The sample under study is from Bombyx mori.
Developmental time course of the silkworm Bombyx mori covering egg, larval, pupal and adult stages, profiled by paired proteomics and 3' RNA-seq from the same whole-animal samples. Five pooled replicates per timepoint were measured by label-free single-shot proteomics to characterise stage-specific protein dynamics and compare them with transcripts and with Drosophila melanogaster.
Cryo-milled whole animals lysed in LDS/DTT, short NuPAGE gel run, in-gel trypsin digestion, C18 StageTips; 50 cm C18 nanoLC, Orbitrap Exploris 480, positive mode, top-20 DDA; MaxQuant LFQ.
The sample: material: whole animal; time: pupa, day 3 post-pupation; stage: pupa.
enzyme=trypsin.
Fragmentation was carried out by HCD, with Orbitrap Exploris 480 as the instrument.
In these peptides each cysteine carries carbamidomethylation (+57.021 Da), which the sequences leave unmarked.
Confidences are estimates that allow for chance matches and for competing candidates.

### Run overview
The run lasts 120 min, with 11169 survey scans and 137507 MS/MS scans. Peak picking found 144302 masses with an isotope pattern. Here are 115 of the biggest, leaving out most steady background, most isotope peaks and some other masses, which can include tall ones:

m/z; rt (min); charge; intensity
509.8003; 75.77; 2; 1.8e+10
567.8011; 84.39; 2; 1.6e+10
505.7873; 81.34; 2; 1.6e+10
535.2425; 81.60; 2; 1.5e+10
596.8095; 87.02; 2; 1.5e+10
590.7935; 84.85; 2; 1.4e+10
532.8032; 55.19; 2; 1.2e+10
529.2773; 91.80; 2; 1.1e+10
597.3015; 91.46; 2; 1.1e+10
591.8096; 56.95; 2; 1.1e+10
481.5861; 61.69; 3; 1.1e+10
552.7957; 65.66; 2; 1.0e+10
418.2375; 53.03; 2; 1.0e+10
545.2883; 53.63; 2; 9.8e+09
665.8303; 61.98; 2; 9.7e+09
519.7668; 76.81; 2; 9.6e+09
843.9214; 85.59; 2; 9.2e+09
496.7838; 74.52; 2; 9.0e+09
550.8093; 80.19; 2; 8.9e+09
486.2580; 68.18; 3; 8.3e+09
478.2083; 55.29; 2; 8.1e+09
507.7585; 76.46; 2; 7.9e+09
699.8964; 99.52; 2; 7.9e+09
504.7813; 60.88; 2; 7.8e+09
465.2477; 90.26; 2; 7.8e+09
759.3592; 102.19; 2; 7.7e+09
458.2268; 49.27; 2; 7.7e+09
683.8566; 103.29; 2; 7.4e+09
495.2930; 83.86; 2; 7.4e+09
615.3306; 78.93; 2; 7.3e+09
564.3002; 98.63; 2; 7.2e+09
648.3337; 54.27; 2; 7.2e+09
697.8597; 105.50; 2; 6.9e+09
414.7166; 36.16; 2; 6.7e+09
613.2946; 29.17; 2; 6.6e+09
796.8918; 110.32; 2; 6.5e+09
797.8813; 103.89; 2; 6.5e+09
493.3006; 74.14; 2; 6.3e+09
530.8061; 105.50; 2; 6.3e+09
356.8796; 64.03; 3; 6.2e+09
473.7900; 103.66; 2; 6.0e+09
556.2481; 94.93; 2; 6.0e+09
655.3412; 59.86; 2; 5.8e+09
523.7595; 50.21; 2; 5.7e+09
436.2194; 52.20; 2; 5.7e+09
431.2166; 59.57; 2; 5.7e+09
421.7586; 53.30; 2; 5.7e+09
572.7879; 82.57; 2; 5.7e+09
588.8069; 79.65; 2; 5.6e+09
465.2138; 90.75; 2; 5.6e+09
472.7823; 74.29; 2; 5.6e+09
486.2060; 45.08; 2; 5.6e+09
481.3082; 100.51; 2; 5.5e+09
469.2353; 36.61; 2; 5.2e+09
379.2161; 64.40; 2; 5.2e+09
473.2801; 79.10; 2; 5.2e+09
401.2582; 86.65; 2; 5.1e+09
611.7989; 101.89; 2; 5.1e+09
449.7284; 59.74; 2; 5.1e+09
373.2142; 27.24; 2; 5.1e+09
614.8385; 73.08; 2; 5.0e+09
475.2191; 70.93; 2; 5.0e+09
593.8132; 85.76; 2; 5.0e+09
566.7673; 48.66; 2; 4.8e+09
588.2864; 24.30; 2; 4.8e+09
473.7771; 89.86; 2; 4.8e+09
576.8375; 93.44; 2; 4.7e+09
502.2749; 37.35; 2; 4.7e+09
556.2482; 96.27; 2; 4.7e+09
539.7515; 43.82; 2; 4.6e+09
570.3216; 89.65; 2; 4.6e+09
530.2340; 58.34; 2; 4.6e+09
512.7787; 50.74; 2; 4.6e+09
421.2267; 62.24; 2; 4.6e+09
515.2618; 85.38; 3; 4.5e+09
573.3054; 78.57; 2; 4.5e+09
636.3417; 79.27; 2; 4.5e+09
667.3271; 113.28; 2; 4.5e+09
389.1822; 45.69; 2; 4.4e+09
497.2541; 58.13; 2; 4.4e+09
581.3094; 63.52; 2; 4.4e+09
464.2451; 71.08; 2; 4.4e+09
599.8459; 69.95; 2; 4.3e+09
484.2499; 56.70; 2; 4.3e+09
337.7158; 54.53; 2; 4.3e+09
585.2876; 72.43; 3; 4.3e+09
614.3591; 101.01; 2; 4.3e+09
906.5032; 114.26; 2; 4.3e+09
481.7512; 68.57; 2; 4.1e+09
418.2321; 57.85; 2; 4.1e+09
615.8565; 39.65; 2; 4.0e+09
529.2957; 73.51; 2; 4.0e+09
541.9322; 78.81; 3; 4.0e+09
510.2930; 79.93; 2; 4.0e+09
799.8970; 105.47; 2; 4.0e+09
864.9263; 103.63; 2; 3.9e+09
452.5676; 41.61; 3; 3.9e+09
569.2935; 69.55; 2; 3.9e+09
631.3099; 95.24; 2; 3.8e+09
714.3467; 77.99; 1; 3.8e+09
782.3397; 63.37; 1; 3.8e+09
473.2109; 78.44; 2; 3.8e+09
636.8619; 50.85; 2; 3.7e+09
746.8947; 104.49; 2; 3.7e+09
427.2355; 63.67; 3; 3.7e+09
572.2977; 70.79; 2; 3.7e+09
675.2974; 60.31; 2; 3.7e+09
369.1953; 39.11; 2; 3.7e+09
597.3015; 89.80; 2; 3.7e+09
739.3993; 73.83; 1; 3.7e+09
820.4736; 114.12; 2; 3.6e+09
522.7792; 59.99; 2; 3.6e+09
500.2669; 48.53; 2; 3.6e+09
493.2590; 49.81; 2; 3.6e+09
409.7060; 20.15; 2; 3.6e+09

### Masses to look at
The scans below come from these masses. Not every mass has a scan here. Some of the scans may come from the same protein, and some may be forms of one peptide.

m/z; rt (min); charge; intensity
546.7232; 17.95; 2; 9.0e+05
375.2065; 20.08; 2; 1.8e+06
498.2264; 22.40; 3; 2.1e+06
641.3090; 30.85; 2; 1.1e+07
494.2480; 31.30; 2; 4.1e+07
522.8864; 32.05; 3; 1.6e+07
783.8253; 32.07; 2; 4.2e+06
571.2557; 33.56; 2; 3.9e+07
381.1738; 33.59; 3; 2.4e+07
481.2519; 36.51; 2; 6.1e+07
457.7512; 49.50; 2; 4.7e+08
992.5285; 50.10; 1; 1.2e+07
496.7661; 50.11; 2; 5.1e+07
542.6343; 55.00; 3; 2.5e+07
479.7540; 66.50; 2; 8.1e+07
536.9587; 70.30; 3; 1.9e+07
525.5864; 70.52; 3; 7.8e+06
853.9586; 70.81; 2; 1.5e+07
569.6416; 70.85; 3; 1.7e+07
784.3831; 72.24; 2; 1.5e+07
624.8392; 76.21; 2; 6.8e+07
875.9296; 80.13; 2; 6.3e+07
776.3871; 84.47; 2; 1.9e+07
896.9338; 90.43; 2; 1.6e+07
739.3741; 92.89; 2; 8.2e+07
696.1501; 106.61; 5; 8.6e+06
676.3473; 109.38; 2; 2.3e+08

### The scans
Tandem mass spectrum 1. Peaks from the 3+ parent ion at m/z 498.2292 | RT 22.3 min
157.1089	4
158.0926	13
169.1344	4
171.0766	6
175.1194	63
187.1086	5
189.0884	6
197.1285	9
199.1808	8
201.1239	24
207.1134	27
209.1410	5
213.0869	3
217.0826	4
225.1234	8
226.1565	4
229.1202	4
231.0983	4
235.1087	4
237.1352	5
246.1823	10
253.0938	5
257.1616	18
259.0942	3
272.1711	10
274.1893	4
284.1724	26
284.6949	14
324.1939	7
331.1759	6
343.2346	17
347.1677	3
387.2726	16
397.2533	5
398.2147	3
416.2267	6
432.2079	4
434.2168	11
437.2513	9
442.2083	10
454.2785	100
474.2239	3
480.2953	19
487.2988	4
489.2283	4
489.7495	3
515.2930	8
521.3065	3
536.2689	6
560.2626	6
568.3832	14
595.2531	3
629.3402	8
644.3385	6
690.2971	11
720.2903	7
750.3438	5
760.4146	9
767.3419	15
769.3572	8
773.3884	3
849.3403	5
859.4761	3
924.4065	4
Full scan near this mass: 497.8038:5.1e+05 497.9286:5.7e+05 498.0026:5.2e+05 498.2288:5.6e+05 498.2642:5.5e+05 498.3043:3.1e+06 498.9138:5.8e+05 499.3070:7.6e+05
Match: RATSVEECQCPR
Certainty: 90%
Source protein: Laminin subunit alpha (A0A8R2LYW9)
Marked peaks:
| m/z | ion |
|---|---|
| 157.1089 | y1-H2O |
| 158.0926 | y1-NH3 |
| 175.1194 | y1 |
| 272.1711 | y2 |
| 398.2147 | b4-H2O |
| 416.2267 | b4 |
| 432.2079 | y3 |
| 487.2988 | a5 |
| 515.2930 | b5 |
| 560.2626 | y4 |
| 644.3385 | b6 |
| 720.2903 | y5 |
| 773.3884 | b7 |
| 849.3403 | y6 |

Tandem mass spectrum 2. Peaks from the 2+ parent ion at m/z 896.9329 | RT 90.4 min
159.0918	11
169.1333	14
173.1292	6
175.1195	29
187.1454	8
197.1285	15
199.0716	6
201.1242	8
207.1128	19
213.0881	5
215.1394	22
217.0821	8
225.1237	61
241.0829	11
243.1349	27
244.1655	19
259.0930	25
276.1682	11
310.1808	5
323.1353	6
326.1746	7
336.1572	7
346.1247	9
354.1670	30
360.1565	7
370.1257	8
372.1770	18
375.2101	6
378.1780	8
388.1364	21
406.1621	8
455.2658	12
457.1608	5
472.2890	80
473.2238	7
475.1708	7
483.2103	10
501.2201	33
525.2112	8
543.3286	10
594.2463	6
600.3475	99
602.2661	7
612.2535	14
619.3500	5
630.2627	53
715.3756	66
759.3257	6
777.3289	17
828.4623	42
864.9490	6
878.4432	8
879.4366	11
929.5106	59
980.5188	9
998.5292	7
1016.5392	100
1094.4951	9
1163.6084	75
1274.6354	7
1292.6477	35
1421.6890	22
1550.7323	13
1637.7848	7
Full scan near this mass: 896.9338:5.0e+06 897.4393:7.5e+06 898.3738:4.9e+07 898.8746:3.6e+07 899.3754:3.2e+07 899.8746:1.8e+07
Match: (+42.01)-LSEEEFSTLDGAPVTR
Certainty: 85%
Also possible: something unlisted (prob. 15%)
Source protein: Laminin subunit alpha (A0A8R2LYW9)
Marked peaks:
| m/z | ion |
|---|---|
| 169.1333 | int. PV-CO |
| 173.1292 | int. VT-CO |
| 175.1195 | y1 |
| 197.1285 | int. PV |
| 199.0716 | int. SE-H2O |
| 201.1242 | int. VT |
| 215.1394 | a2 |
| 217.0821 | int. SE |
| 225.1237 | b2-H2O |
| 241.0829 | int. EE-H2O |
| 243.1349 | b2 |
| 259.0930 | int. EE |
| 276.1682 | y2 |
| 336.1572 | int. FST |
| 346.1247 | int. SEE |
| 354.1670 | b3-H2O |
| 370.1257 | int. EEE-H2O |
| 372.1770 | b3 |
| 388.1364 | int. EEE |
| 406.1621 | int. EEF |
| 455.2658 | y4-NH3 |
| 472.2890 | y4 |
| 473.2238 | a4 |
| 475.1708 | int. SEEE |
| 483.2103 | b4-H2O |
| 501.2201 | b4 |
| 543.3286 | y5 |
| 600.3475 | y6 |
| 602.2661 | a5 |
| 612.2535 | b5-H2O |
| 630.2627 | b5 |
| 715.3756 | y7 |
| 759.3257 | b6-H2O |
| 777.3289 | b6 |
| 828.4623 | y8 |
| 929.5106 | y9 |
| 998.5292 | y10-H2O |
| 1016.5392 | y10 |
| 1163.6084 | y11 |
| 1274.6354 | y12-H2O |
| 1292.6477 | y12 |
| 1421.6890 | y13 |
| 1550.7323 | y14 |
| 1637.7848 | y15 |

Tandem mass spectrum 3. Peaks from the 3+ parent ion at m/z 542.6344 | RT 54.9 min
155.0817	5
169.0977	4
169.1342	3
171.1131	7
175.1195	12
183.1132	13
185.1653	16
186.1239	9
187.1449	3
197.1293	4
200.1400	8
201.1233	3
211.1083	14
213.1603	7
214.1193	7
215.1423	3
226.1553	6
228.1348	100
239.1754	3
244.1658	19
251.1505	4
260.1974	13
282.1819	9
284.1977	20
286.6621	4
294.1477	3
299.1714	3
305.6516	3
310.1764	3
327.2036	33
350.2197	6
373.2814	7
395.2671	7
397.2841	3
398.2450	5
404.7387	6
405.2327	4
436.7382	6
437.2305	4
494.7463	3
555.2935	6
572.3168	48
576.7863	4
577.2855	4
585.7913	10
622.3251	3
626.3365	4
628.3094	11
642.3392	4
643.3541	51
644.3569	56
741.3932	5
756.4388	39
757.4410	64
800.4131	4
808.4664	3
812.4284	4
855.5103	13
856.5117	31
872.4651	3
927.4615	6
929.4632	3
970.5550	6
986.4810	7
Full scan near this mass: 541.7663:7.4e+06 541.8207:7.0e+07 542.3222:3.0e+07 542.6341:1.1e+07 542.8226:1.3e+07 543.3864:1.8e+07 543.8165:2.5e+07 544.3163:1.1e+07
Match: QIRDDIADKDLVPK
Certainty: 90%
Source protein: Laminin subunit alpha (A0A8R2LYW9)
Marked peaks:
| m/z | ion |
|---|---|
| 226.1553 | y2-H2O |
| 244.1658 | y2 |
| 305.6516 | b5-H2O++ |
| 350.2197 | y6++ |
| 398.2450 | b3 |
| 576.7863 | b10-H2O++ |
| 577.2855 | b10-NH3++ |
| 585.7913 | b10++ |
| 628.3094 | b5 |
| 642.3392 | b11++ |
| 741.3932 | b6 |
| 812.4284 | b7 |
| 927.4615 | b8 |

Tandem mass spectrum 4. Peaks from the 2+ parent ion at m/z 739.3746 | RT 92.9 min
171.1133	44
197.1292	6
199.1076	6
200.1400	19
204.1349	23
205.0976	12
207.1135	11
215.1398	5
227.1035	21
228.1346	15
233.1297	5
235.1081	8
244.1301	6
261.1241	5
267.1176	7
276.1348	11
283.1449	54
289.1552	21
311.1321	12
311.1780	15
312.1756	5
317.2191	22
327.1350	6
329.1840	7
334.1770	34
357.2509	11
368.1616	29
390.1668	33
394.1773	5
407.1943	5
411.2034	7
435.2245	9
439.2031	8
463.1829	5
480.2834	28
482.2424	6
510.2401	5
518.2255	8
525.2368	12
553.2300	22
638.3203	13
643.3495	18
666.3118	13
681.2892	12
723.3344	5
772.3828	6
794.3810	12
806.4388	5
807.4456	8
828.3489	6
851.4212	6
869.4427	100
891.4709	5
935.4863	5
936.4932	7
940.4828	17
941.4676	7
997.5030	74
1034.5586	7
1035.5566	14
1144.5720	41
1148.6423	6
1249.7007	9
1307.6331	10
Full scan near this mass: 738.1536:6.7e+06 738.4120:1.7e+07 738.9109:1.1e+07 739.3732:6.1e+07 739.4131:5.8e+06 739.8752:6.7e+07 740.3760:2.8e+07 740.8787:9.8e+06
Match: VAYFGAPEYYLGK
Certainty: 99%
Source protein: Laminin subunit alpha (A0A8R2LYW9)
Marked peaks:
| m/z | ion |
|---|---|
| 171.1133 | b2 |
| 199.1076 | int. PE-CO |
| 204.1349 | y2 |
| 205.0976 | int. FG |
| 207.1135 | int. AY-CO |
| 227.1035 | int. PE |
| 235.1081 | int. AY |
| 276.1348 | int. FGA |
| 317.2191 | y3 |
| 327.1350 | int. YY |
| 334.1770 | b3 |
| 368.1616 | int. YFG |
| 390.1668 | int. PEY |
| 435.2245 | y7++ |
| 480.2834 | y4 |
| 553.2300 | int. PEYY |
| 643.3495 | y5 |
| 666.3118 | int. PEYYL |
| 723.3344 | int. PEYYLG |
| 772.3828 | y6 |
| 869.4427 | y7 |
| 940.4828 | y8 |
| 997.5030 | y9 |
| 1144.5720 | y10 |
| 1307.6331 | y11 |
Further peaks fit a co-eluting peptide: NLTIVEGSGFTPLK, 2+, precursor 738.41. Ions: b2 228.1346, b3 329.1840, y3 357.2509, y8 806.4388, y9 935.4863, y10 1034.5586

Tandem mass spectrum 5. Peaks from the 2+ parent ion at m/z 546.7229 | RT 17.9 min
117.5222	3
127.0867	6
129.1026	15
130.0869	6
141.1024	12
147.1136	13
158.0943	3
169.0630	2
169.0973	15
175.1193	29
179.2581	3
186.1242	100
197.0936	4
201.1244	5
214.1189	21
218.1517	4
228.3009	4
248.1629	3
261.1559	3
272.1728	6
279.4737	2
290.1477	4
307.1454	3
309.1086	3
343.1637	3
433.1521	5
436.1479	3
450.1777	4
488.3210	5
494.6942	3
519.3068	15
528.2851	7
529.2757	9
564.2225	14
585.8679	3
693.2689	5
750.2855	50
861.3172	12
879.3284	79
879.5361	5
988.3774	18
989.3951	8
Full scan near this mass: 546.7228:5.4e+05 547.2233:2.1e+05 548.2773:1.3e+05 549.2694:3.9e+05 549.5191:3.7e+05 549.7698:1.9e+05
Match: NVEGENCDR
Certainty: 99%
Source protein: Laminin subunit alpha (A0A8R2LYW9)
Marked peaks:
| m/z | ion |
|---|---|
| 158.0943 | y1-NH3 |
| 175.1193 | y1 |
| 186.1242 | a2 |
| 197.0936 | b2-NH3 |
| 214.1189 | b2 |
| 290.1477 | y2 |
| 343.1637 | b3 |
| 433.1521 | y3-NH3 |
| 450.1777 | y3 |
| 564.2225 | y4 |
| 693.2689 | y5 |
| 750.2855 | y6 |
| 861.3172 | y7-H2O |
| 879.3284 | y7 |

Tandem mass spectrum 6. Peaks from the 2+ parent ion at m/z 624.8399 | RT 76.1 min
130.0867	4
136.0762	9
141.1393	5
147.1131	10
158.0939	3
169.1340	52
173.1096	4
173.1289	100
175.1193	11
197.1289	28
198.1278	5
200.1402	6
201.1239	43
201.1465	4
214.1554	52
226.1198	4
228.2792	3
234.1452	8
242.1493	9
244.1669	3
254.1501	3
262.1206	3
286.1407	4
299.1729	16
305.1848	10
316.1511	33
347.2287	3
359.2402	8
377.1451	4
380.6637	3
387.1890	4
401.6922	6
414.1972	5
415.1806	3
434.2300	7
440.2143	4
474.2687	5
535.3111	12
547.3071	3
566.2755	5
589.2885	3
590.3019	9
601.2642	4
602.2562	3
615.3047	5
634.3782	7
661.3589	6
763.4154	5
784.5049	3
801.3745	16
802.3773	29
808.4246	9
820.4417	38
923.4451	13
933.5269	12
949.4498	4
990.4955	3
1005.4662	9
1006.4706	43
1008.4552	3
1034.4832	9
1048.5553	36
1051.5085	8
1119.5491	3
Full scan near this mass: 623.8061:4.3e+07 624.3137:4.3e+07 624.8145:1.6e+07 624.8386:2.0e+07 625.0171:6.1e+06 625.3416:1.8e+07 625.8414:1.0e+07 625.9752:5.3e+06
Match: TVDIGEVTSSIK
Certainty: 99%
Source protein: Laminin subunit alpha (A0A8R2LYW9)
Marked peaks:
| m/z | ion |
|---|---|
| 130.0867 | y1-NH3 |
| 147.1131 | y1 |
| 173.1289 | a2 |
| 201.1239 | b2 |
| 286.1407 | int. DIG |
| 316.1511 | b3 |
| 347.2287 | y3 |
| 387.1890 | int. GEVT |
| 415.1806 | int. DIGE |
| 535.3111 | y5 |
| 615.3047 | b6 |
| 634.3782 | y6 |
| 763.4154 | y7 |
| 820.4417 | y8 |
| 933.5269 | y9 |
| 1048.5553 | y10 |

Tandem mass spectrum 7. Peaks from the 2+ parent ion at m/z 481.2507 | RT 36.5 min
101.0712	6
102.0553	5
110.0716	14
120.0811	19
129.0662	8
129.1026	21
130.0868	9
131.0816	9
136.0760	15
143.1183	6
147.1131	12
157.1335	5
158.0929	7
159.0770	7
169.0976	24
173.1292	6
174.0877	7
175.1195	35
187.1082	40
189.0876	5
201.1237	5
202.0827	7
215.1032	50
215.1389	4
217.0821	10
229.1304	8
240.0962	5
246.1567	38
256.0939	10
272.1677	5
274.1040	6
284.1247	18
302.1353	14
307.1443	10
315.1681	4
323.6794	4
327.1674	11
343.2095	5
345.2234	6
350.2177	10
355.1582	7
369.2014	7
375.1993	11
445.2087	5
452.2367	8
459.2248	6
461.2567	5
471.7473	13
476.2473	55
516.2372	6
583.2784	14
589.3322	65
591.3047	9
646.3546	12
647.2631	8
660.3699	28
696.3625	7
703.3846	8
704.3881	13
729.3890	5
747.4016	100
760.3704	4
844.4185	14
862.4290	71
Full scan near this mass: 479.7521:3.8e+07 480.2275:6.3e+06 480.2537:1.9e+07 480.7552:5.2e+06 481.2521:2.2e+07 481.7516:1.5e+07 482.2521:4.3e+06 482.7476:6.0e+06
Match: VDSALTEAR
Certainty: 99%
Source protein: Laminin subunit alpha (A0A8R2LYW9)
Marked peaks:
| m/z | ion |
|---|---|
| 102.0553 | imm E |
| 131.0816 | int. SA-CO |
| 158.0929 | y1-NH3 |
| 159.0770 | int. SA |
| 175.1195 | y1 |
| 187.1082 | a2 |
| 215.1032 | b2 |
| 215.1389 | int. LT |
| 229.1304 | y2-NH3 |
| 246.1567 | y2 |
| 256.0939 | int. DSA-H2O |
| 274.1040 | int. DSA |
| 284.1247 | b3-H2O |
| 302.1353 | b3 |
| 355.1582 | b4-H2O |
| 375.1993 | y3 |
| 459.2248 | y4-NH3 |
| 476.2473 | y4 |
| 589.3322 | y5 |
| 660.3699 | y6 |
| 729.3890 | y7-H2O |
| 747.4016 | y7 |
| 844.4185 | y8-H2O |
| 862.4290 | y8 |

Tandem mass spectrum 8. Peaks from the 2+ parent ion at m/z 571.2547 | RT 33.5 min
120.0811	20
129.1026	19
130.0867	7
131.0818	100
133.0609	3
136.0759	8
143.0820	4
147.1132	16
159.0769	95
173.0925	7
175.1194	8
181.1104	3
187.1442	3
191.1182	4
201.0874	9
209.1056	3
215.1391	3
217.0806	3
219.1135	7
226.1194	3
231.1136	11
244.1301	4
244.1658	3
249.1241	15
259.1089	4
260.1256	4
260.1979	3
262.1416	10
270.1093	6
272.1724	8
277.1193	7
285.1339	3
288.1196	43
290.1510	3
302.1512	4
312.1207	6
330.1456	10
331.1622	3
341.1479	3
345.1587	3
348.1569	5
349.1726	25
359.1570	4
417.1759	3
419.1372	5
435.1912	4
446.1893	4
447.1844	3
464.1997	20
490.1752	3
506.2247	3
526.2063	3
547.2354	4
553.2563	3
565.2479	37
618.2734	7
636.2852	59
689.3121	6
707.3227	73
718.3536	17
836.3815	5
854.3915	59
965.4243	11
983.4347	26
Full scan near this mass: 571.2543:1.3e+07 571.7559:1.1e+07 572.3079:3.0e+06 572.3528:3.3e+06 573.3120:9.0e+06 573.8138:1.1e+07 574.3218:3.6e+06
Match: SAEFAATDSDK
Certainty: 99%
Source protein: Laminin subunit alpha (A0A8R2LYW9)
Marked peaks:
| m/z | ion |
|---|---|
| 120.0811 | imm F |
| 129.1026 | y1-H2O |
| 130.0867 | y1-NH3 |
| 131.0818 | a2 |
| 143.0820 | int. AA |
| 147.1132 | y1 |
| 159.0769 | b2 |
| 173.0925 | int. AT |
| 191.1182 | int. FA-CO |
| 201.0874 | int. AE |
| 217.0806 | int. TD |
| 219.1135 | int. FA |
| 244.1301 | y2-H2O |
| 249.1241 | int. EF-CO |
| 259.1089 | int. EF-H2O |
| 260.1256 | a3 |
| 262.1416 | y2 |
| 270.1093 | b3-H2O |
| 277.1193 | int. EF |
| 288.1196 | b3 |
| 290.1510 | int. FAA |
| 330.1456 | int. AEF-H2O |
| 331.1622 | y3-H2O |
| 345.1587 | y7-H2O++ |
| 348.1569 | int. AEF |
| 349.1726 | y3 |
| 359.1570 | int. AATD |
| 417.1759 | b4-H2O |
| 435.1912 | b4 |
| 446.1893 | y4-H2O |
| 464.1997 | y4 |
| 506.2247 | b5 |
| 547.2354 | y5-H2O |
| 565.2479 | y5 |
| 618.2734 | y6-H2O |
| 636.2852 | y6 |
| 689.3121 | y7-H2O |
| 707.3227 | y7 |
| 836.3815 | y8-H2O |
| 854.3915 | y8 |
| 965.4243 | y9-H2O |
| 983.4347 | y9 |

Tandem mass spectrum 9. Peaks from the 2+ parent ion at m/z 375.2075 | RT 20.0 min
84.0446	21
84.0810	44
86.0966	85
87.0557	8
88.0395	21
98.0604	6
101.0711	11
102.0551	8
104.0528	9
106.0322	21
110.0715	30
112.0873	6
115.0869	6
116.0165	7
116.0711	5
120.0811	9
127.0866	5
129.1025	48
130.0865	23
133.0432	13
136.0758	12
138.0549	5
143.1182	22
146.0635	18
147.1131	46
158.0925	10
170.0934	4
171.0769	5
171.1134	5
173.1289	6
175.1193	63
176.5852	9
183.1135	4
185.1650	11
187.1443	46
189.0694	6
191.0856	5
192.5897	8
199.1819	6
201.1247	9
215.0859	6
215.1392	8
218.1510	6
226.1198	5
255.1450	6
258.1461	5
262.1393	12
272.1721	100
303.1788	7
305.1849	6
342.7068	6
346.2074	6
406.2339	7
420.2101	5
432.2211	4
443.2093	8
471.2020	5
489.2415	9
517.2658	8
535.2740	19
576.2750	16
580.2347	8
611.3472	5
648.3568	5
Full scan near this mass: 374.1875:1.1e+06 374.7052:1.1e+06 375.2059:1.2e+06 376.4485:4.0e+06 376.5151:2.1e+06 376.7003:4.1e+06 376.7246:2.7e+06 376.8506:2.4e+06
Match: TLETSAK
Certainty: 99%
Source protein: Laminin subunit alpha (A0A8R2LYW9)
Marked peaks:
| m/z | ion |
|---|---|
| 84.0446 | imm E-H2O |
| 84.0810 | imm K-NH3 |
| 86.0966 | imm L/I |
| 102.0551 | imm E |
| 129.1025 | y1-H2O |
| 130.0865 | y1-NH3 |
| 147.1131 | y1 |
| 187.1443 | a2 |
| 201.1247 | y2-NH3 |
| 215.1392 | b2 |
| 218.1510 | y2 |
| 305.1849 | y3 |
| 406.2339 | y4 |
| 517.2658 | y5-H2O |
| 535.2740 | y5 |
| 648.3568 | y6 |

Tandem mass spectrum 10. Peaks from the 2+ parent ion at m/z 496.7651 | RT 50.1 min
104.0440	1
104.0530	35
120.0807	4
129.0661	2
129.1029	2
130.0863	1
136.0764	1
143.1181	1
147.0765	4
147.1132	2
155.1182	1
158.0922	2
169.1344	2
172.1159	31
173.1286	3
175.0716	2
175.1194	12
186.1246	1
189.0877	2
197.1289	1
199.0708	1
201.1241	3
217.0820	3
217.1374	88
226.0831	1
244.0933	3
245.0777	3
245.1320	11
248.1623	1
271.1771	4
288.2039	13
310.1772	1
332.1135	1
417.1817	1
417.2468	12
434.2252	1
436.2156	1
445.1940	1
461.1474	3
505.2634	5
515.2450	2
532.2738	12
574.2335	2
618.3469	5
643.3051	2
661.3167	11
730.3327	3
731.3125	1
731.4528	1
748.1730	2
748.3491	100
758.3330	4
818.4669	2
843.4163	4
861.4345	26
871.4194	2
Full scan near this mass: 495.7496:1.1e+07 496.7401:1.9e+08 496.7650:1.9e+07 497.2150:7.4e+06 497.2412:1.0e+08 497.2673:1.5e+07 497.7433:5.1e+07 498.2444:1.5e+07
Match: SSSLLADATK
Certainty: 90%
Source protein: Laminin subunit alpha (A0A8R2LYW9)
Marked peaks:
| m/z | ion |
|---|---|
| 129.1029 | y1-H2O |
| 130.0863 | y1-NH3 |
| 147.0765 | a2 |
| 147.1132 | y1 |
| 175.0716 | b2 |
| 244.0933 | b3-H2O |
| 248.1623 | y2 |
| 434.2252 | y4 |
| 505.2634 | y5 |
| 618.3469 | y6 |
| 818.4669 | y8 |
Further peaks fit a co-eluting peptide: MLSEDELR, 2+, precursor 496.74. Ions: y1 175.1194, b2 245.1320, y2 288.2039, y3 417.2468, y4 532.2738, y5 661.3167, y6 748.3491, y7 861.4345

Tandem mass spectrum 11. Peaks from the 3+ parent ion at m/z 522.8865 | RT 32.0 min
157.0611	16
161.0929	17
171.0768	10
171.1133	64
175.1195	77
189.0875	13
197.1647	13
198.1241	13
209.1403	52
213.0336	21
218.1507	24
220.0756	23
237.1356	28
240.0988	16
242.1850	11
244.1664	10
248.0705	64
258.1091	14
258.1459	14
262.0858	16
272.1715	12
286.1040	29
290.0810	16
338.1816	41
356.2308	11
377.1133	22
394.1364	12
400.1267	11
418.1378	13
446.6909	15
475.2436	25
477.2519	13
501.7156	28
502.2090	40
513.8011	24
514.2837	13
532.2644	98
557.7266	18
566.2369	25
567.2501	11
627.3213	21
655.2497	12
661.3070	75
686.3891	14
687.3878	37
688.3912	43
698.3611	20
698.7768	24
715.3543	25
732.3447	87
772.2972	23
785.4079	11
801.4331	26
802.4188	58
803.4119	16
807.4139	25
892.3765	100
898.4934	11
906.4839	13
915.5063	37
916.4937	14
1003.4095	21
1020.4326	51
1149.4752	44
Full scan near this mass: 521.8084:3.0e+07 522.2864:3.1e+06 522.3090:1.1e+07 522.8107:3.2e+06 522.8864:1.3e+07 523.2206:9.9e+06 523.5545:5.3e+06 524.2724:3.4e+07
Match: GLSCEQCAEGHYR
Certainty: 99%
Source protein: Laminin subunit alpha (A0A8R2LYW9)
Marked peaks:
| m/z | ion |
|---|---|
| 171.1133 | b2 |
| 175.1195 | y1 |
| 220.0756 | int. SC-CO |
| 240.0988 | int. EQ-H2O |
| 248.0705 | int. SC |
| 258.1091 | int. EQ |
| 258.1459 | b3 |
| 262.0858 | int. CE-CO |
| 290.0810 | int. CE |
| 338.1816 | y2 |
| 377.1133 | int. SCE |
| 400.1267 | int. CEQ-H2O |
| 418.1378 | int. CEQ |
| 446.6909 | y7++ |
| 475.2436 | y3 |
| 501.7156 | y8-H2O++ |
| 502.2090 | y8-NH3++ |
| 532.2644 | y4 |
| 566.2369 | y9-H2O++ |
| 661.3070 | y5 |
| 698.7768 | y11++ |
| 732.3447 | y6 |
| 892.3765 | y7 |
| 1003.4095 | y8-NH3 |
| 1020.4326 | y8 |
| 1149.4752 | y9 |

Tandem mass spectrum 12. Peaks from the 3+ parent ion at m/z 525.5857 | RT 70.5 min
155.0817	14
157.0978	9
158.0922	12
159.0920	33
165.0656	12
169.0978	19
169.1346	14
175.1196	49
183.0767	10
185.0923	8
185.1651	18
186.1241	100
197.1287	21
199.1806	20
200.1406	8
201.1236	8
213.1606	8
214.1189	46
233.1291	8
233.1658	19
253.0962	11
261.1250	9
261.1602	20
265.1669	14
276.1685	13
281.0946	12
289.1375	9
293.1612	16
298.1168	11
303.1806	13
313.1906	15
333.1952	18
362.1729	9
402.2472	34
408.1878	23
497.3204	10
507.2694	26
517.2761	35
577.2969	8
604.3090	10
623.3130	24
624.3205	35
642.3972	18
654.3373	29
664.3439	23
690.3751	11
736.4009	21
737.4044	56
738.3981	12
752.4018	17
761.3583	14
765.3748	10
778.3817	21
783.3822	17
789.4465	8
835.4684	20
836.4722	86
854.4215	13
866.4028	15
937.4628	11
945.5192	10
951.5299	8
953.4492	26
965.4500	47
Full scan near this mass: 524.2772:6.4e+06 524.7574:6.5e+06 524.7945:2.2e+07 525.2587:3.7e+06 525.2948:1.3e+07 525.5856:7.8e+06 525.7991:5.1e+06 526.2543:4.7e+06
Match: CKPYTFNFDVQR
Certainty: 99%
Source protein: Laminin subunit alpha (A0A8R2LYW9)
Marked peaks:
| m/z | ion |
|---|---|
| 158.0922 | y1-NH3 |
| 175.1196 | y1 |
| 289.1375 | b2 |
| 303.1806 | y2 |
| 402.2472 | y3 |
| 517.2761 | y4 |
| 664.3439 | y5 |
| 761.3583 | y6-NH3 |
| 778.3817 | y6 |

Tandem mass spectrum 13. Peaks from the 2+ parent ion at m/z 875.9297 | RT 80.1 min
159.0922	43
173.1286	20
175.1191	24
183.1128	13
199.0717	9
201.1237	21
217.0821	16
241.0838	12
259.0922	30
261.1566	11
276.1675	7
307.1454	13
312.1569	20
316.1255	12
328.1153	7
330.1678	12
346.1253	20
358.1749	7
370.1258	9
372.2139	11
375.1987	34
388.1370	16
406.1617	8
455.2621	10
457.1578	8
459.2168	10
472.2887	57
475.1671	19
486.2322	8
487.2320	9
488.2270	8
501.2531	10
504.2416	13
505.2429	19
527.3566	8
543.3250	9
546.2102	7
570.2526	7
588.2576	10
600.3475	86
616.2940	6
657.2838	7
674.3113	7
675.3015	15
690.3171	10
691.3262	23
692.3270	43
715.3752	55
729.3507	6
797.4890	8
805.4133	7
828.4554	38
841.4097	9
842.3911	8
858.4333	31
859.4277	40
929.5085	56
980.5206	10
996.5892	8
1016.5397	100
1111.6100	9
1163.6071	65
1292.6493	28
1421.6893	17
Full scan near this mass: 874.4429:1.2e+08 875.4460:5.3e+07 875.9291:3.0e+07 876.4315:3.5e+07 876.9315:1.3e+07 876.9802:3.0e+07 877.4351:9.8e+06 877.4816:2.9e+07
Compared with scan 2, this peptide measures about 42.01 Da lighter. The peaks in common include that scan's y6, y7, y8, y9, y10, y11, y12 and y13. Moved by the same mass: scan 2's b2 to 201.1237, b3 to 330.1678, b5 to 588.2576.
Match: LSEEEFSTLDGAPVTR
Certainty: 99%
Source protein: Laminin subunit alpha (A0A8R2LYW9)
Marked peaks:
| m/z | ion |
|---|---|
| 173.1286 | a2 |
| 175.1191 | y1 |
| 183.1128 | b2-H2O |
| 199.0717 | int. SE-H2O |
| 201.1237 | b2 |
| 217.0821 | int. SE |
| 241.0838 | int. EE-H2O |
| 259.0922 | int. EE |
| 276.1675 | y2 |
| 312.1569 | b3-H2O |
| 328.1153 | int. SEE-H2O |
| 330.1678 | b3 |
| 346.1253 | int. SEE |
| 370.1258 | int. EEE-H2O |
| 388.1370 | int. EEE |
| 406.1617 | int. EEF |
| 455.2621 | y4-NH3 |
| 472.2887 | y4 |
| 475.1671 | int. SEEE |
| 543.3250 | y5 |
| 588.2576 | b5 |
| 600.3475 | y6 |
| 715.3752 | y7 |
| 828.4554 | y8 |
| 929.5085 | y9 |
| 1016.5397 | y10 |
| 1163.6071 | y11 |
| 1292.6493 | y12 |
| 1421.6893 | y13 |

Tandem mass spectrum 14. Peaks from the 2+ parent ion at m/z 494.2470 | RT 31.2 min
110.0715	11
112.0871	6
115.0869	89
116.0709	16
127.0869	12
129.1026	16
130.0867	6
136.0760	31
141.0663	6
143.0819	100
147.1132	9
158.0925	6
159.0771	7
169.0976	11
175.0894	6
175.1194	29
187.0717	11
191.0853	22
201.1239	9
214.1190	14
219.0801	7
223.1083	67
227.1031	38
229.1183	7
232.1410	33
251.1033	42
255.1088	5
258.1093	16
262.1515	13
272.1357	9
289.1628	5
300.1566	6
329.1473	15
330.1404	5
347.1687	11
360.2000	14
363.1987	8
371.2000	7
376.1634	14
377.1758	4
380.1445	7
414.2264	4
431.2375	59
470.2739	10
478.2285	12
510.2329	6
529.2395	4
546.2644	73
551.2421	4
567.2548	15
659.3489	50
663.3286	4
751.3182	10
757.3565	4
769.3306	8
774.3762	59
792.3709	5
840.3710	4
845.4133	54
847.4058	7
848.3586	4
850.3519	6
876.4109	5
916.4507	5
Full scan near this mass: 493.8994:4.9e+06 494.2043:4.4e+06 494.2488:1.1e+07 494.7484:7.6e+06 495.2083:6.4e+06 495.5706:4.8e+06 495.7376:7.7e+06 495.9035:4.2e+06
Match: AAADLDAANR
Certainty: 99%
Source protein: Laminin subunit alpha (A0A8R2LYW9)
Marked peaks:
| m/z | ion |
|---|---|
| 112.0871 | imm R-NH3 |
| 115.0869 | a2 |
| 143.0819 | b2 |
| 158.0925 | y1-NH3 |
| 159.0771 | int. AD-CO |
| 175.1194 | y1 |
| 187.0717 | int. AD |
| 201.1239 | int. DL-CO |
| 214.1190 | b3 |
| 229.1183 | int. DL |
| 258.1093 | int. AAD |
| 272.1357 | y2-NH3 |
| 289.1628 | y2 |
| 300.1566 | int. ADL |
| 329.1473 | b4 |
| 360.2000 | y3 |
| 431.2375 | y4 |
| 529.2395 | y5-NH3 |
| 546.2644 | y5 |
| 659.3489 | y6 |
| 757.3565 | y7-NH3 |
| 774.3762 | y7 |
| 845.4133 | y8 |
| 916.4507 | y9 |

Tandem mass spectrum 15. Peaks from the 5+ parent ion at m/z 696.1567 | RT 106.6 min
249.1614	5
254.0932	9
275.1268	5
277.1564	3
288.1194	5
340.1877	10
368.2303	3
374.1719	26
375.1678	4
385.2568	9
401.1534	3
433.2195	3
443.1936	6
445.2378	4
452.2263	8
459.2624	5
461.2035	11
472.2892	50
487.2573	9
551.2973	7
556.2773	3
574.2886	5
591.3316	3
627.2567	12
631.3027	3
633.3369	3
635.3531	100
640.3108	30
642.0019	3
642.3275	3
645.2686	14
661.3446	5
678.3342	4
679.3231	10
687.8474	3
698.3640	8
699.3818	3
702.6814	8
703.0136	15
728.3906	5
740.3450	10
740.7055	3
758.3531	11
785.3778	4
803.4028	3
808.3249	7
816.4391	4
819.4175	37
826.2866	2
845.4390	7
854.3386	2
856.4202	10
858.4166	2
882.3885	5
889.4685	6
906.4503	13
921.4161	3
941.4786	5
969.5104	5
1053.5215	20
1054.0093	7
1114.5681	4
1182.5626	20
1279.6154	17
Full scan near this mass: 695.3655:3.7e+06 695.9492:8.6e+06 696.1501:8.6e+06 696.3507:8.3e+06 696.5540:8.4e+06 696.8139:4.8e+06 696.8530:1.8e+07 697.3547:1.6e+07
Match: DVADRLDALTGELPQFEHLTSEATHHATMLR selected as M+2
Certainty: 85%
Also possible: something unlisted (prob. 15%)
Source protein: Laminin subunit alpha (A0A8R2LYW9)
Marked peaks:
| m/z | ion |
|---|---|
| 452.2263 | y12+++ |
| 591.3316 | y5 |
| 702.6814 | y18+++ |
| 703.0136 | y18+++ iso1 |
| 728.3906 | y6 |
| 785.3778 | b7 |
| 856.4202 | b8 |
| 858.4166 | y15-H2O++ |
| 969.5104 | b9 |
| 1053.5215 | y18++ |

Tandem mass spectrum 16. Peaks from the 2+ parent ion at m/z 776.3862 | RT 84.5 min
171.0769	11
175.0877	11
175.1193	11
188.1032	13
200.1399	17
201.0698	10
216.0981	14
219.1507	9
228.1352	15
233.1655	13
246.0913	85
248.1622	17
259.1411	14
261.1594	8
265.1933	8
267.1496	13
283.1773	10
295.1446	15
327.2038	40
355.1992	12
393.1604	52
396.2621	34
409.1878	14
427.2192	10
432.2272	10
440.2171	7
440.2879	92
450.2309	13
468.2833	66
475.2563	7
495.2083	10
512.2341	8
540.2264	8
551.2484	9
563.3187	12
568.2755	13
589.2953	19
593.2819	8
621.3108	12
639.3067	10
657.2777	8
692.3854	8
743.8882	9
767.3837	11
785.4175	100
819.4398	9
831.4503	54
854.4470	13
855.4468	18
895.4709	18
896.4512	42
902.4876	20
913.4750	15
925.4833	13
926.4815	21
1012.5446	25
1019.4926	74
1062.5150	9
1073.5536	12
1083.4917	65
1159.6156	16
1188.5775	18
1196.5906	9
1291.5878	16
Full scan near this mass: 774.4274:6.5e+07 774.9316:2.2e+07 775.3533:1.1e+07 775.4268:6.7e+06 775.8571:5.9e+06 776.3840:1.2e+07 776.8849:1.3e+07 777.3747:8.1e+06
Match: MNFFVQPVNEQAK
Certainty: 99%
Source protein: Laminin subunit alpha (A0A8R2LYW9)
Marked peaks:
| m/z | ion |
|---|---|
| 200.1399 | y2-H2O |
| 246.0913 | b2 |
| 393.1604 | b3 |
| 409.1878 | int. NFF |
| 440.2171 | int. PVNE |
| 475.2563 | y4 |
| 512.2341 | a4 |
| 540.2264 | b4 |
| 568.2755 | int. PVNEQ |
| 589.2953 | y5 |
| 639.3067 | int. PVNEQA |
| 767.3837 | precursor-H2O++ |
| 785.4175 | y7 |
| 895.4709 | y8-H2O |
| 896.4512 | y8-NH3 |
| 913.4750 | y8 |
| 1012.5446 | y9 |
| 1159.6156 | y10 |

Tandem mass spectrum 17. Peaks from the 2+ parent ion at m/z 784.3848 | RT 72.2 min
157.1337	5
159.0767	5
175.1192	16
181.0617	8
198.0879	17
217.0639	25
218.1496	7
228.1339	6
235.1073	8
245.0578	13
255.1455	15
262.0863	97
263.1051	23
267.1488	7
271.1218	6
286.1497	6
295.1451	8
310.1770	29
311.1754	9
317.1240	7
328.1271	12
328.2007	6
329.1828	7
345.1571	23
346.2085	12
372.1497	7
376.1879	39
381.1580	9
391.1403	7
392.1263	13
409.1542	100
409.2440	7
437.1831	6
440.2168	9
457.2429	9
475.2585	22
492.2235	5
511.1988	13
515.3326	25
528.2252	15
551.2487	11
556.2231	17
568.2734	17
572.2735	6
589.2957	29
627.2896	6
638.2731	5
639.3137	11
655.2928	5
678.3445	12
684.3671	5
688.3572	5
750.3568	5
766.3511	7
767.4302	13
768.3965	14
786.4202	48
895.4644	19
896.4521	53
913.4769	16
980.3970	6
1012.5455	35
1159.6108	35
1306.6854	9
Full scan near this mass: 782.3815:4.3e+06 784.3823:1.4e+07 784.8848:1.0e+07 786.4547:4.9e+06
Compared with scan 16, this peptide measures about 16.00 Da heavier. Recurring here: scan 16's y4, y5, y8, y9 and y10. Shifted by that mass: that scan's b2 to 262.0863, b3 to 409.1542, b4 to 556.2231.
Match: M(+15.99)NFFVQPVNEQAK
Certainty: 99%
Source protein: Laminin subunit alpha (A0A8R2LYW9)
Marked peaks:
| m/z | ion |
|---|---|
| 198.0879 | b2-CH4SO |
| 218.1496 | y2 |
| 228.1339 | int. VQ |
| 245.0578 | b2-NH3 |
| 262.0863 | b2 |
| 267.1488 | int. FF-CO |
| 295.1451 | int. FF |
| 328.2007 | y3-H2O |
| 329.1828 | y3-NH3 |
| 345.1571 | b3-CH4SO |
| 346.2085 | y3 |
| 372.1497 | int. NEQ |
| 381.1580 | a3 |
| 391.1403 | b3-H2O |
| 392.1263 | b3-NH3 |
| 409.1542 | b3 |
| 440.2168 | int. PVNE |
| 457.2429 | y8++ |
| 475.2585 | y4 |
| 492.2235 | b4-CH4SO |
| 528.2252 | a4 |
| 556.2231 | b4 |
| 568.2734 | int. PVNEQ |
| 572.2735 | y5-NH3 |
| 589.2957 | y5 |
| 638.2731 | b5-NH3 |
| 639.3137 | int. PVNEQA |
| 655.2928 | b5 |
| 688.3572 | y6 |
| 768.3965 | y7-NH3 |
| 895.4644 | y8-H2O |
| 896.4521 | y8-NH3 |
| 913.4769 | y8 |
| 1012.5455 | y9 |
| 1159.6108 | y10 |
| 1306.6854 | y11 |

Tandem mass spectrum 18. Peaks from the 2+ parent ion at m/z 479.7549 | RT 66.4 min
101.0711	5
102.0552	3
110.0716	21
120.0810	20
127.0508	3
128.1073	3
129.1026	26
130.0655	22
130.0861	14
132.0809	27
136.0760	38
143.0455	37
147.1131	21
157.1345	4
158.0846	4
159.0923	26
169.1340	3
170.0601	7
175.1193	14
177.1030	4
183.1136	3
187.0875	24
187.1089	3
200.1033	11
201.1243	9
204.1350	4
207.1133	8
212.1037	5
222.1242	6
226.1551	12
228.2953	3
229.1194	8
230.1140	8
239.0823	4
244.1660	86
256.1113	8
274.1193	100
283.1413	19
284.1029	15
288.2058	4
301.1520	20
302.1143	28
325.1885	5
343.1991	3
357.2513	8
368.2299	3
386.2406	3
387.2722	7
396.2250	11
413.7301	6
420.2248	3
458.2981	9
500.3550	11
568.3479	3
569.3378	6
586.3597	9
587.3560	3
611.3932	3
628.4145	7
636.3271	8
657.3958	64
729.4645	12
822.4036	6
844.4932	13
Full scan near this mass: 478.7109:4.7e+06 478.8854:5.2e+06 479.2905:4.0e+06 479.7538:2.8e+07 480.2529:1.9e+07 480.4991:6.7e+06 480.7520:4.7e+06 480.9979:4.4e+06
Match: DWAQTLPK
Certainty: 99%
Source protein: Laminin subunit alpha (A0A8R2LYW9)
Marked peaks:
| m/z | ion |
|---|---|
| 101.0711 | imm Q |
| 129.1026 | y1-H2O |
| 130.0861 | y1-NH3 |
| 147.1131 | y1 |
| 159.0923 | imm W |
| 200.1033 | int. AQ |
| 212.1037 | int. QT-H2O |
| 226.1551 | y2-H2O |
| 230.1140 | int. QT |
| 244.1660 | y2 |
| 274.1193 | a2 |
| 283.1413 | int. AQT-H2O |
| 284.1029 | b2-H2O |
| 301.1520 | int. AQT |
| 302.1143 | b2 |
| 325.1885 | int. QTL-H2O |
| 343.1991 | int. QTL |
| 357.2513 | y3 |
| 413.7301 | y7-NH3++ |
| 458.2981 | y4 |
| 568.3479 | y5-H2O |
| 586.3597 | y5 |
| 657.3958 | y6 |

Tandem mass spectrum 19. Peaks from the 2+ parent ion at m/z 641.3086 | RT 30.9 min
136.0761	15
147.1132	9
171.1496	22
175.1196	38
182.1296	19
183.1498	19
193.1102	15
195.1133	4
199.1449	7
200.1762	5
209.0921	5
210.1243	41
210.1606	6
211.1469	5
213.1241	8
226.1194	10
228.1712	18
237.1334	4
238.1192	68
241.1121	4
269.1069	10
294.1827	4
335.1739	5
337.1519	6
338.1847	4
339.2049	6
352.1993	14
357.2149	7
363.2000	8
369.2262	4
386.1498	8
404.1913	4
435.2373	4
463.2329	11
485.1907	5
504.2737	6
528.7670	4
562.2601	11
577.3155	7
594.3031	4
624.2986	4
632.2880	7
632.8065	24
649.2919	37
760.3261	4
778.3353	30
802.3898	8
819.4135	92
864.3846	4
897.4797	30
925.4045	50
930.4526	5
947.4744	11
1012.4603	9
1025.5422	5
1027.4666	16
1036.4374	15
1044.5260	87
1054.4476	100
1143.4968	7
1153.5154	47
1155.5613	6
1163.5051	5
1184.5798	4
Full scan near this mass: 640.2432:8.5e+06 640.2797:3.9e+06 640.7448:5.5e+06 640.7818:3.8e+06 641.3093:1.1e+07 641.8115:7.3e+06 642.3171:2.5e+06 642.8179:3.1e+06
Match: KVEFESGTGGDR
Certainty: 99%
Source protein: Laminin subunit alpha (A0A8R2LYW9)
Marked peaks:
| m/z | ion |
|---|---|
| 175.1196 | y1 |
| 200.1762 | a2 |
| 210.1606 | b2-H2O |
| 211.1469 | b2-NH3 |
| 228.1712 | b2 |
| 339.2049 | b3-H2O |
| 357.2149 | b3 |
| 404.1913 | y4 |
| 562.2601 | y6 |
| 649.2919 | y7 |
| 760.3261 | y8-H2O |
| 778.3353 | y8 |
| 925.4045 | y9 |
| 1036.4374 | y10-H2O |
| 1054.4476 | y10 |
| 1153.5154 | y11 |
Further peaks fit a co-eluting peptide: CPQPTTQTPPR, 2+, precursor 641.82. Ions: y3 369.2262, b3 386.1498, y8 897.4797, y9 1025.5422

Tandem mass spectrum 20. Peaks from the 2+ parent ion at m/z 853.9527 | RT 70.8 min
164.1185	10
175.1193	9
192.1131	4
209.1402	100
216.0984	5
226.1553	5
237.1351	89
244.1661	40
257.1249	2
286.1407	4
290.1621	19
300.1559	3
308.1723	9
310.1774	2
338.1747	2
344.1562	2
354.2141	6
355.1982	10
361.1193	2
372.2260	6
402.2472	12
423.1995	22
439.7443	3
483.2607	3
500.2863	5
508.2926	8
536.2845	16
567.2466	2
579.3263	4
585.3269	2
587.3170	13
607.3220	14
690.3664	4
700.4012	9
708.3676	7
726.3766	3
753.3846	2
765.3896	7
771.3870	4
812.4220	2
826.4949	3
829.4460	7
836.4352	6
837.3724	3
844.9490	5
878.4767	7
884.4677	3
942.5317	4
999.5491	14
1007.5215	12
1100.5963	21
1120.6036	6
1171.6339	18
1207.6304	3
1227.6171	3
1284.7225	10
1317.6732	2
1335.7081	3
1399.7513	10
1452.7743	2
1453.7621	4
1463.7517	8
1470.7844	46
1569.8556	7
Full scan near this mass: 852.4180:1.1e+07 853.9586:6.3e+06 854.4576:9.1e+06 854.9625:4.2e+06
Match: HVADLATGLELSQQPK
Certainty: 90%
Source protein: Laminin subunit alpha (A0A8R2LYW9)
Marked peaks:
| m/z | ion |
|---|---|
| 209.1402 | a2 |
| 216.0984 | int. SQ |
| 226.1553 | y2-H2O |
| 237.1351 | b2 |
| 244.1661 | y2 |
| 257.1249 | int. QQ |
| 286.1407 | int. VAD |
| 290.1621 | b3-H2O |
| 300.1559 | int. ADL |
| 308.1723 | b3 |
| 344.1562 | int. SQQ |
| 354.2141 | y3-H2O |
| 355.1982 | y3-NH3 |
| 372.2260 | y3 |
| 423.1995 | b4 |
| 439.7443 | b9++ |
| 483.2607 | y4-NH3 |
| 500.2863 | y4 |
| 508.2926 | a5 |
| 536.2845 | b5 |
| 579.3263 | a6 |
| 587.3170 | y5 |
| 607.3220 | b6 |
| 690.3664 | b7-H2O |
| 700.4012 | y6 |
| 708.3676 | b7 |
| 765.3896 | b8 |
| 812.4220 | y7-NH3 |
| 829.4460 | y7 |
| 844.9490 | precursor-H2O++ |
| 878.4767 | b9 |
| 942.5317 | y8 |
| 999.5491 | y9 |
| 1007.5215 | b10 |
| 1100.5963 | y10 |
| 1120.6036 | b11 |
| 1171.6339 | y11 |
| 1207.6304 | b12 |
| 1284.7225 | y12 |
| 1317.6732 | b13-H2O |
| 1335.7081 | b13 |
| 1399.7513 | y13 |
| 1452.7743 | y14-H2O |
| 1453.7621 | y14-NH3 |
| 1463.7517 | b14 |
| 1470.7844 | y14 |
| 1569.8556 | y15 |

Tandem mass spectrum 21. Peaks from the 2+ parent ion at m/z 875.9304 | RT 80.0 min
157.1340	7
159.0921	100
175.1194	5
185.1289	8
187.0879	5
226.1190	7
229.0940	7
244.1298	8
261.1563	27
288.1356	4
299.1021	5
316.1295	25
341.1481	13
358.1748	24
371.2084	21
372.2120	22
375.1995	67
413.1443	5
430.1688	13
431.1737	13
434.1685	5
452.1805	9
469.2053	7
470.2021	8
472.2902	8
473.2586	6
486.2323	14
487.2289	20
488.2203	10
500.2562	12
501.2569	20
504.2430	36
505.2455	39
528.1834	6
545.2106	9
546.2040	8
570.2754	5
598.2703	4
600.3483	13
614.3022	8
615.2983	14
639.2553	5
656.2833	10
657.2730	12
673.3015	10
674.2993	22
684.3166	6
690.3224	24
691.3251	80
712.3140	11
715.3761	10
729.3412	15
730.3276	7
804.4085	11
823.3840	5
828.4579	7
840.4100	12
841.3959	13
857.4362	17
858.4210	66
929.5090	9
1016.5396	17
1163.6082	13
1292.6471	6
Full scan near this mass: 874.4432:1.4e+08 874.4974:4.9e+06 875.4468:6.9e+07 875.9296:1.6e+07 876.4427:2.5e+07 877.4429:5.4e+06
Same precursor as scan 13 and at about the same time. Shared peaks include that scan's y4, y6, y7, y8, y9, y10, y11 and y12.
Match: LSEEEFSTLDGAPVTR
Certainty: 90%
Source protein: Laminin subunit alpha (A0A8R2LYW9)
Marked peaks:
| m/z | ion |
|---|---|
| 175.1194 | y1 |
| 472.2902 | y4 |
| 500.2562 | y10-NH3++ |
| 600.3483 | y6 |
| 715.3761 | y7 |
| 828.4579 | y8 |
| 929.5090 | y9 |
| 1016.5396 | y10 |
| 1163.6082 | y11 |
| 1292.6471 | y12 |

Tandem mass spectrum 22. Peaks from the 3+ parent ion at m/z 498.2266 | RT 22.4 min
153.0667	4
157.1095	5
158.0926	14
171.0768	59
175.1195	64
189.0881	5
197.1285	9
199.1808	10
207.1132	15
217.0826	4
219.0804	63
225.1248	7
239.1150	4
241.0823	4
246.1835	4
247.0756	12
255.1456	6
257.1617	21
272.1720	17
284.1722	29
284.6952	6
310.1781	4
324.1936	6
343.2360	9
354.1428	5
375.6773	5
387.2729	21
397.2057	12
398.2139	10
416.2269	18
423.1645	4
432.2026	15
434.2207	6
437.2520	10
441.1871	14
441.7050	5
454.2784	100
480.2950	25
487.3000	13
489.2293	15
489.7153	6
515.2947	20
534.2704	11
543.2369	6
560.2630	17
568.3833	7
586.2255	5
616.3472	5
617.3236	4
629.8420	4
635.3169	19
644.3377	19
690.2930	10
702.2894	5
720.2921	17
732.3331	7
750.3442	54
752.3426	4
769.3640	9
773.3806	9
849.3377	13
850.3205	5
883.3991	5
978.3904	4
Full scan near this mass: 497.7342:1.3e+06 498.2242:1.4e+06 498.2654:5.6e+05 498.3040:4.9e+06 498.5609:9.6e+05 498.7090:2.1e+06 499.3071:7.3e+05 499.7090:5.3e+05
Same precursor as scan 1 and at about the same time. Shared peaks include scan 1's b6, b7, y1, y2, y3, y4, y5 and y6.
Match: RATSVEECQCPR
Certainty: 99%
Source protein: Laminin subunit alpha (A0A8R2LYW9)
Marked peaks:
| m/z | ion |
|---|---|
| 157.1095 | y1-H2O |
| 158.0926 | y1-NH3 |
| 175.1195 | y1 |
| 255.1456 | y2-NH3 |
| 272.1720 | y2 |
| 398.2139 | b4-H2O |
| 416.2269 | b4 |
| 432.2026 | y3 |
| 487.3000 | a5 |
| 515.2947 | b5 |
| 543.2369 | y4-NH3 |
| 560.2630 | y4 |
| 616.3472 | a6 |
| 644.3377 | b6 |
| 720.2921 | y5 |
| 773.3806 | b7 |
| 849.3377 | y6 |

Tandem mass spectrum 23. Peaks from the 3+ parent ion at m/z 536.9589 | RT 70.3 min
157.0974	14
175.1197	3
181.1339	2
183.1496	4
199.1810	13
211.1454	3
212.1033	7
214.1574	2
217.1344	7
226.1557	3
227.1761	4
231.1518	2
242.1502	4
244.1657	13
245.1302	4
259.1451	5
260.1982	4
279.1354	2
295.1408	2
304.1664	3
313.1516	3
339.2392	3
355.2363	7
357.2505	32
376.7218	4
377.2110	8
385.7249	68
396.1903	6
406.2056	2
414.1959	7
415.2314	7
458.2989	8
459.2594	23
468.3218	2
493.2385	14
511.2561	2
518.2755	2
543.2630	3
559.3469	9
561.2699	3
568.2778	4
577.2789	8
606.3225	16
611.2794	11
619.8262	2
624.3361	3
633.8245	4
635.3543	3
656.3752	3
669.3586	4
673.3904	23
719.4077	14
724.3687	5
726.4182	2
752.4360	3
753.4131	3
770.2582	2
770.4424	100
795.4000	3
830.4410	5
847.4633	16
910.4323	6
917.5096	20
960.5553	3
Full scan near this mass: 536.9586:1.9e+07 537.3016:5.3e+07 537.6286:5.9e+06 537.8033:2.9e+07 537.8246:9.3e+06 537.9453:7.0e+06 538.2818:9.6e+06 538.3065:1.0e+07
Compared with scan 3, this peptide measures about 17.03 Da lighter. Recurring here: that scan's y2. Shifted by that mass, divided by the ion's charge: scan 3's b5 to 611.2794, b6 to 724.3687, b7 to 795.4000, b8 to 910.4323, b10++ to 577.2789.
Match: (-17.03)-QIRDDIADKDLVPK
Certainty: 90%
Source protein: Laminin subunit alpha (A0A8R2LYW9)
Marked peaks:
| m/z | ion |
|---|---|
| 226.1557 | y2-H2O |
| 244.1657 | y2 |
| 511.2561 | b9-NH3++ |
| 568.2778 | b10-H2O++ |
| 577.2789 | b10++ |
| 611.2794 | b5 |
| 633.8245 | b11++ |
| 724.3687 | b6 |
| 795.4000 | b7 |
| 910.4323 | b8 |
Further peaks fit a co-eluting peptide: ILQLISSGSR, 2+, precursor 537.32. Ions: y1 175.1197, b2 227.1761, b3 355.2363, y4 406.2056, b4 468.3218, y5 493.2385, y6 606.3225, y7 719.4077, y8 847.4633, y9 960.5553

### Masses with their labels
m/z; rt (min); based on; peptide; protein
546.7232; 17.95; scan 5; NVEGENCDR; Laminin subunit alpha (A0A8R2LYW9)
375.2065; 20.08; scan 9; TLETSAK; Laminin subunit alpha (A0A8R2LYW9)
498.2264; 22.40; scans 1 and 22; RATSVEECQCPR; Laminin subunit alpha (A0A8R2LYW9)
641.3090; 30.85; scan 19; KVEFESGTGGDR; Laminin subunit alpha (A0A8R2LYW9)
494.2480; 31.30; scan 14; AAADLDAANR; Laminin subunit alpha (A0A8R2LYW9)
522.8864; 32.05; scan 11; GLSCEQCAEGHYR; Laminin subunit alpha (A0A8R2LYW9)
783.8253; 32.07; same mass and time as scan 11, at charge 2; GLSCEQCAEGHYR; Laminin subunit alpha (A0A8R2LYW9)
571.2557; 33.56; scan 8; SAEFAATDSDK; Laminin subunit alpha (A0A8R2LYW9)
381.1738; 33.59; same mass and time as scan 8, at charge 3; SAEFAATDSDK; Laminin subunit alpha (A0A8R2LYW9)
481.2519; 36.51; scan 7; VDSALTEAR; Laminin subunit alpha (A0A8R2LYW9)
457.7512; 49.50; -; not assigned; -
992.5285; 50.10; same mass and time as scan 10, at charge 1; SSSLLADATK; Laminin subunit alpha (A0A8R2LYW9)
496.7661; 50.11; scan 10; SSSLLADATK; Laminin subunit alpha (A0A8R2LYW9)
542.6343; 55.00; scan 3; QIRDDIADKDLVPK; Laminin subunit alpha (A0A8R2LYW9)
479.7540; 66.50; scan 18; DWAQTLPK; Laminin subunit alpha (A0A8R2LYW9)
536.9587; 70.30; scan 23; (-17.03)-QIRDDIADKDLVPK; Laminin subunit alpha (A0A8R2LYW9)
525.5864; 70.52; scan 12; CKPYTFNFDVQR; Laminin subunit alpha (A0A8R2LYW9)
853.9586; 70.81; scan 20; HVADLATGLELSQQPK; Laminin subunit alpha (A0A8R2LYW9)
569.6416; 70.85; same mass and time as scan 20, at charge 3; HVADLATGLELSQQPK; Laminin subunit alpha (A0A8R2LYW9)
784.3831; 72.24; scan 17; M(+15.99)NFFVQPVNEQAK; Laminin subunit alpha (A0A8R2LYW9)
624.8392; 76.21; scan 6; TVDIGEVTSSIK; Laminin subunit alpha (A0A8R2LYW9)
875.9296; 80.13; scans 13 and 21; LSEEEFSTLDGAPVTR; Laminin subunit alpha (A0A8R2LYW9)
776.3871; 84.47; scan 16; MNFFVQPVNEQAK; Laminin subunit alpha (A0A8R2LYW9)
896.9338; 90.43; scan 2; (+42.01)-LSEEEFSTLDGAPVTR; Laminin subunit alpha (A0A8R2LYW9)
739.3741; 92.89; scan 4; VAYFGAPEYYLGK; Laminin subunit alpha (A0A8R2LYW9)
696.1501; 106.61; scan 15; DVADRLDALTGELPQFEHLTSEATHHATMLR selected as M+2; Laminin subunit alpha (A0A8R2LYW9)
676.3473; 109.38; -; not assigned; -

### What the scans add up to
- Scans 1, 2, 3, 4, 5, 6, 7, 8, 9, 10, 11, 12, 13, 14, 15, 16, 17, 18, 19, 20, 21, 22 and 23: 18 peptides of Laminin subunit alpha (A0A8R2LYW9). These scans cover residues 1189-1200, 1440-1460, 1630-1642, 1700-1715, 1764-1775, 1779-1791, 2159-2177, 2182-2192, 2224-2262, 2280-2292, 2382-2422, 2493-2502 and 2584-2591 of its 3691 residues.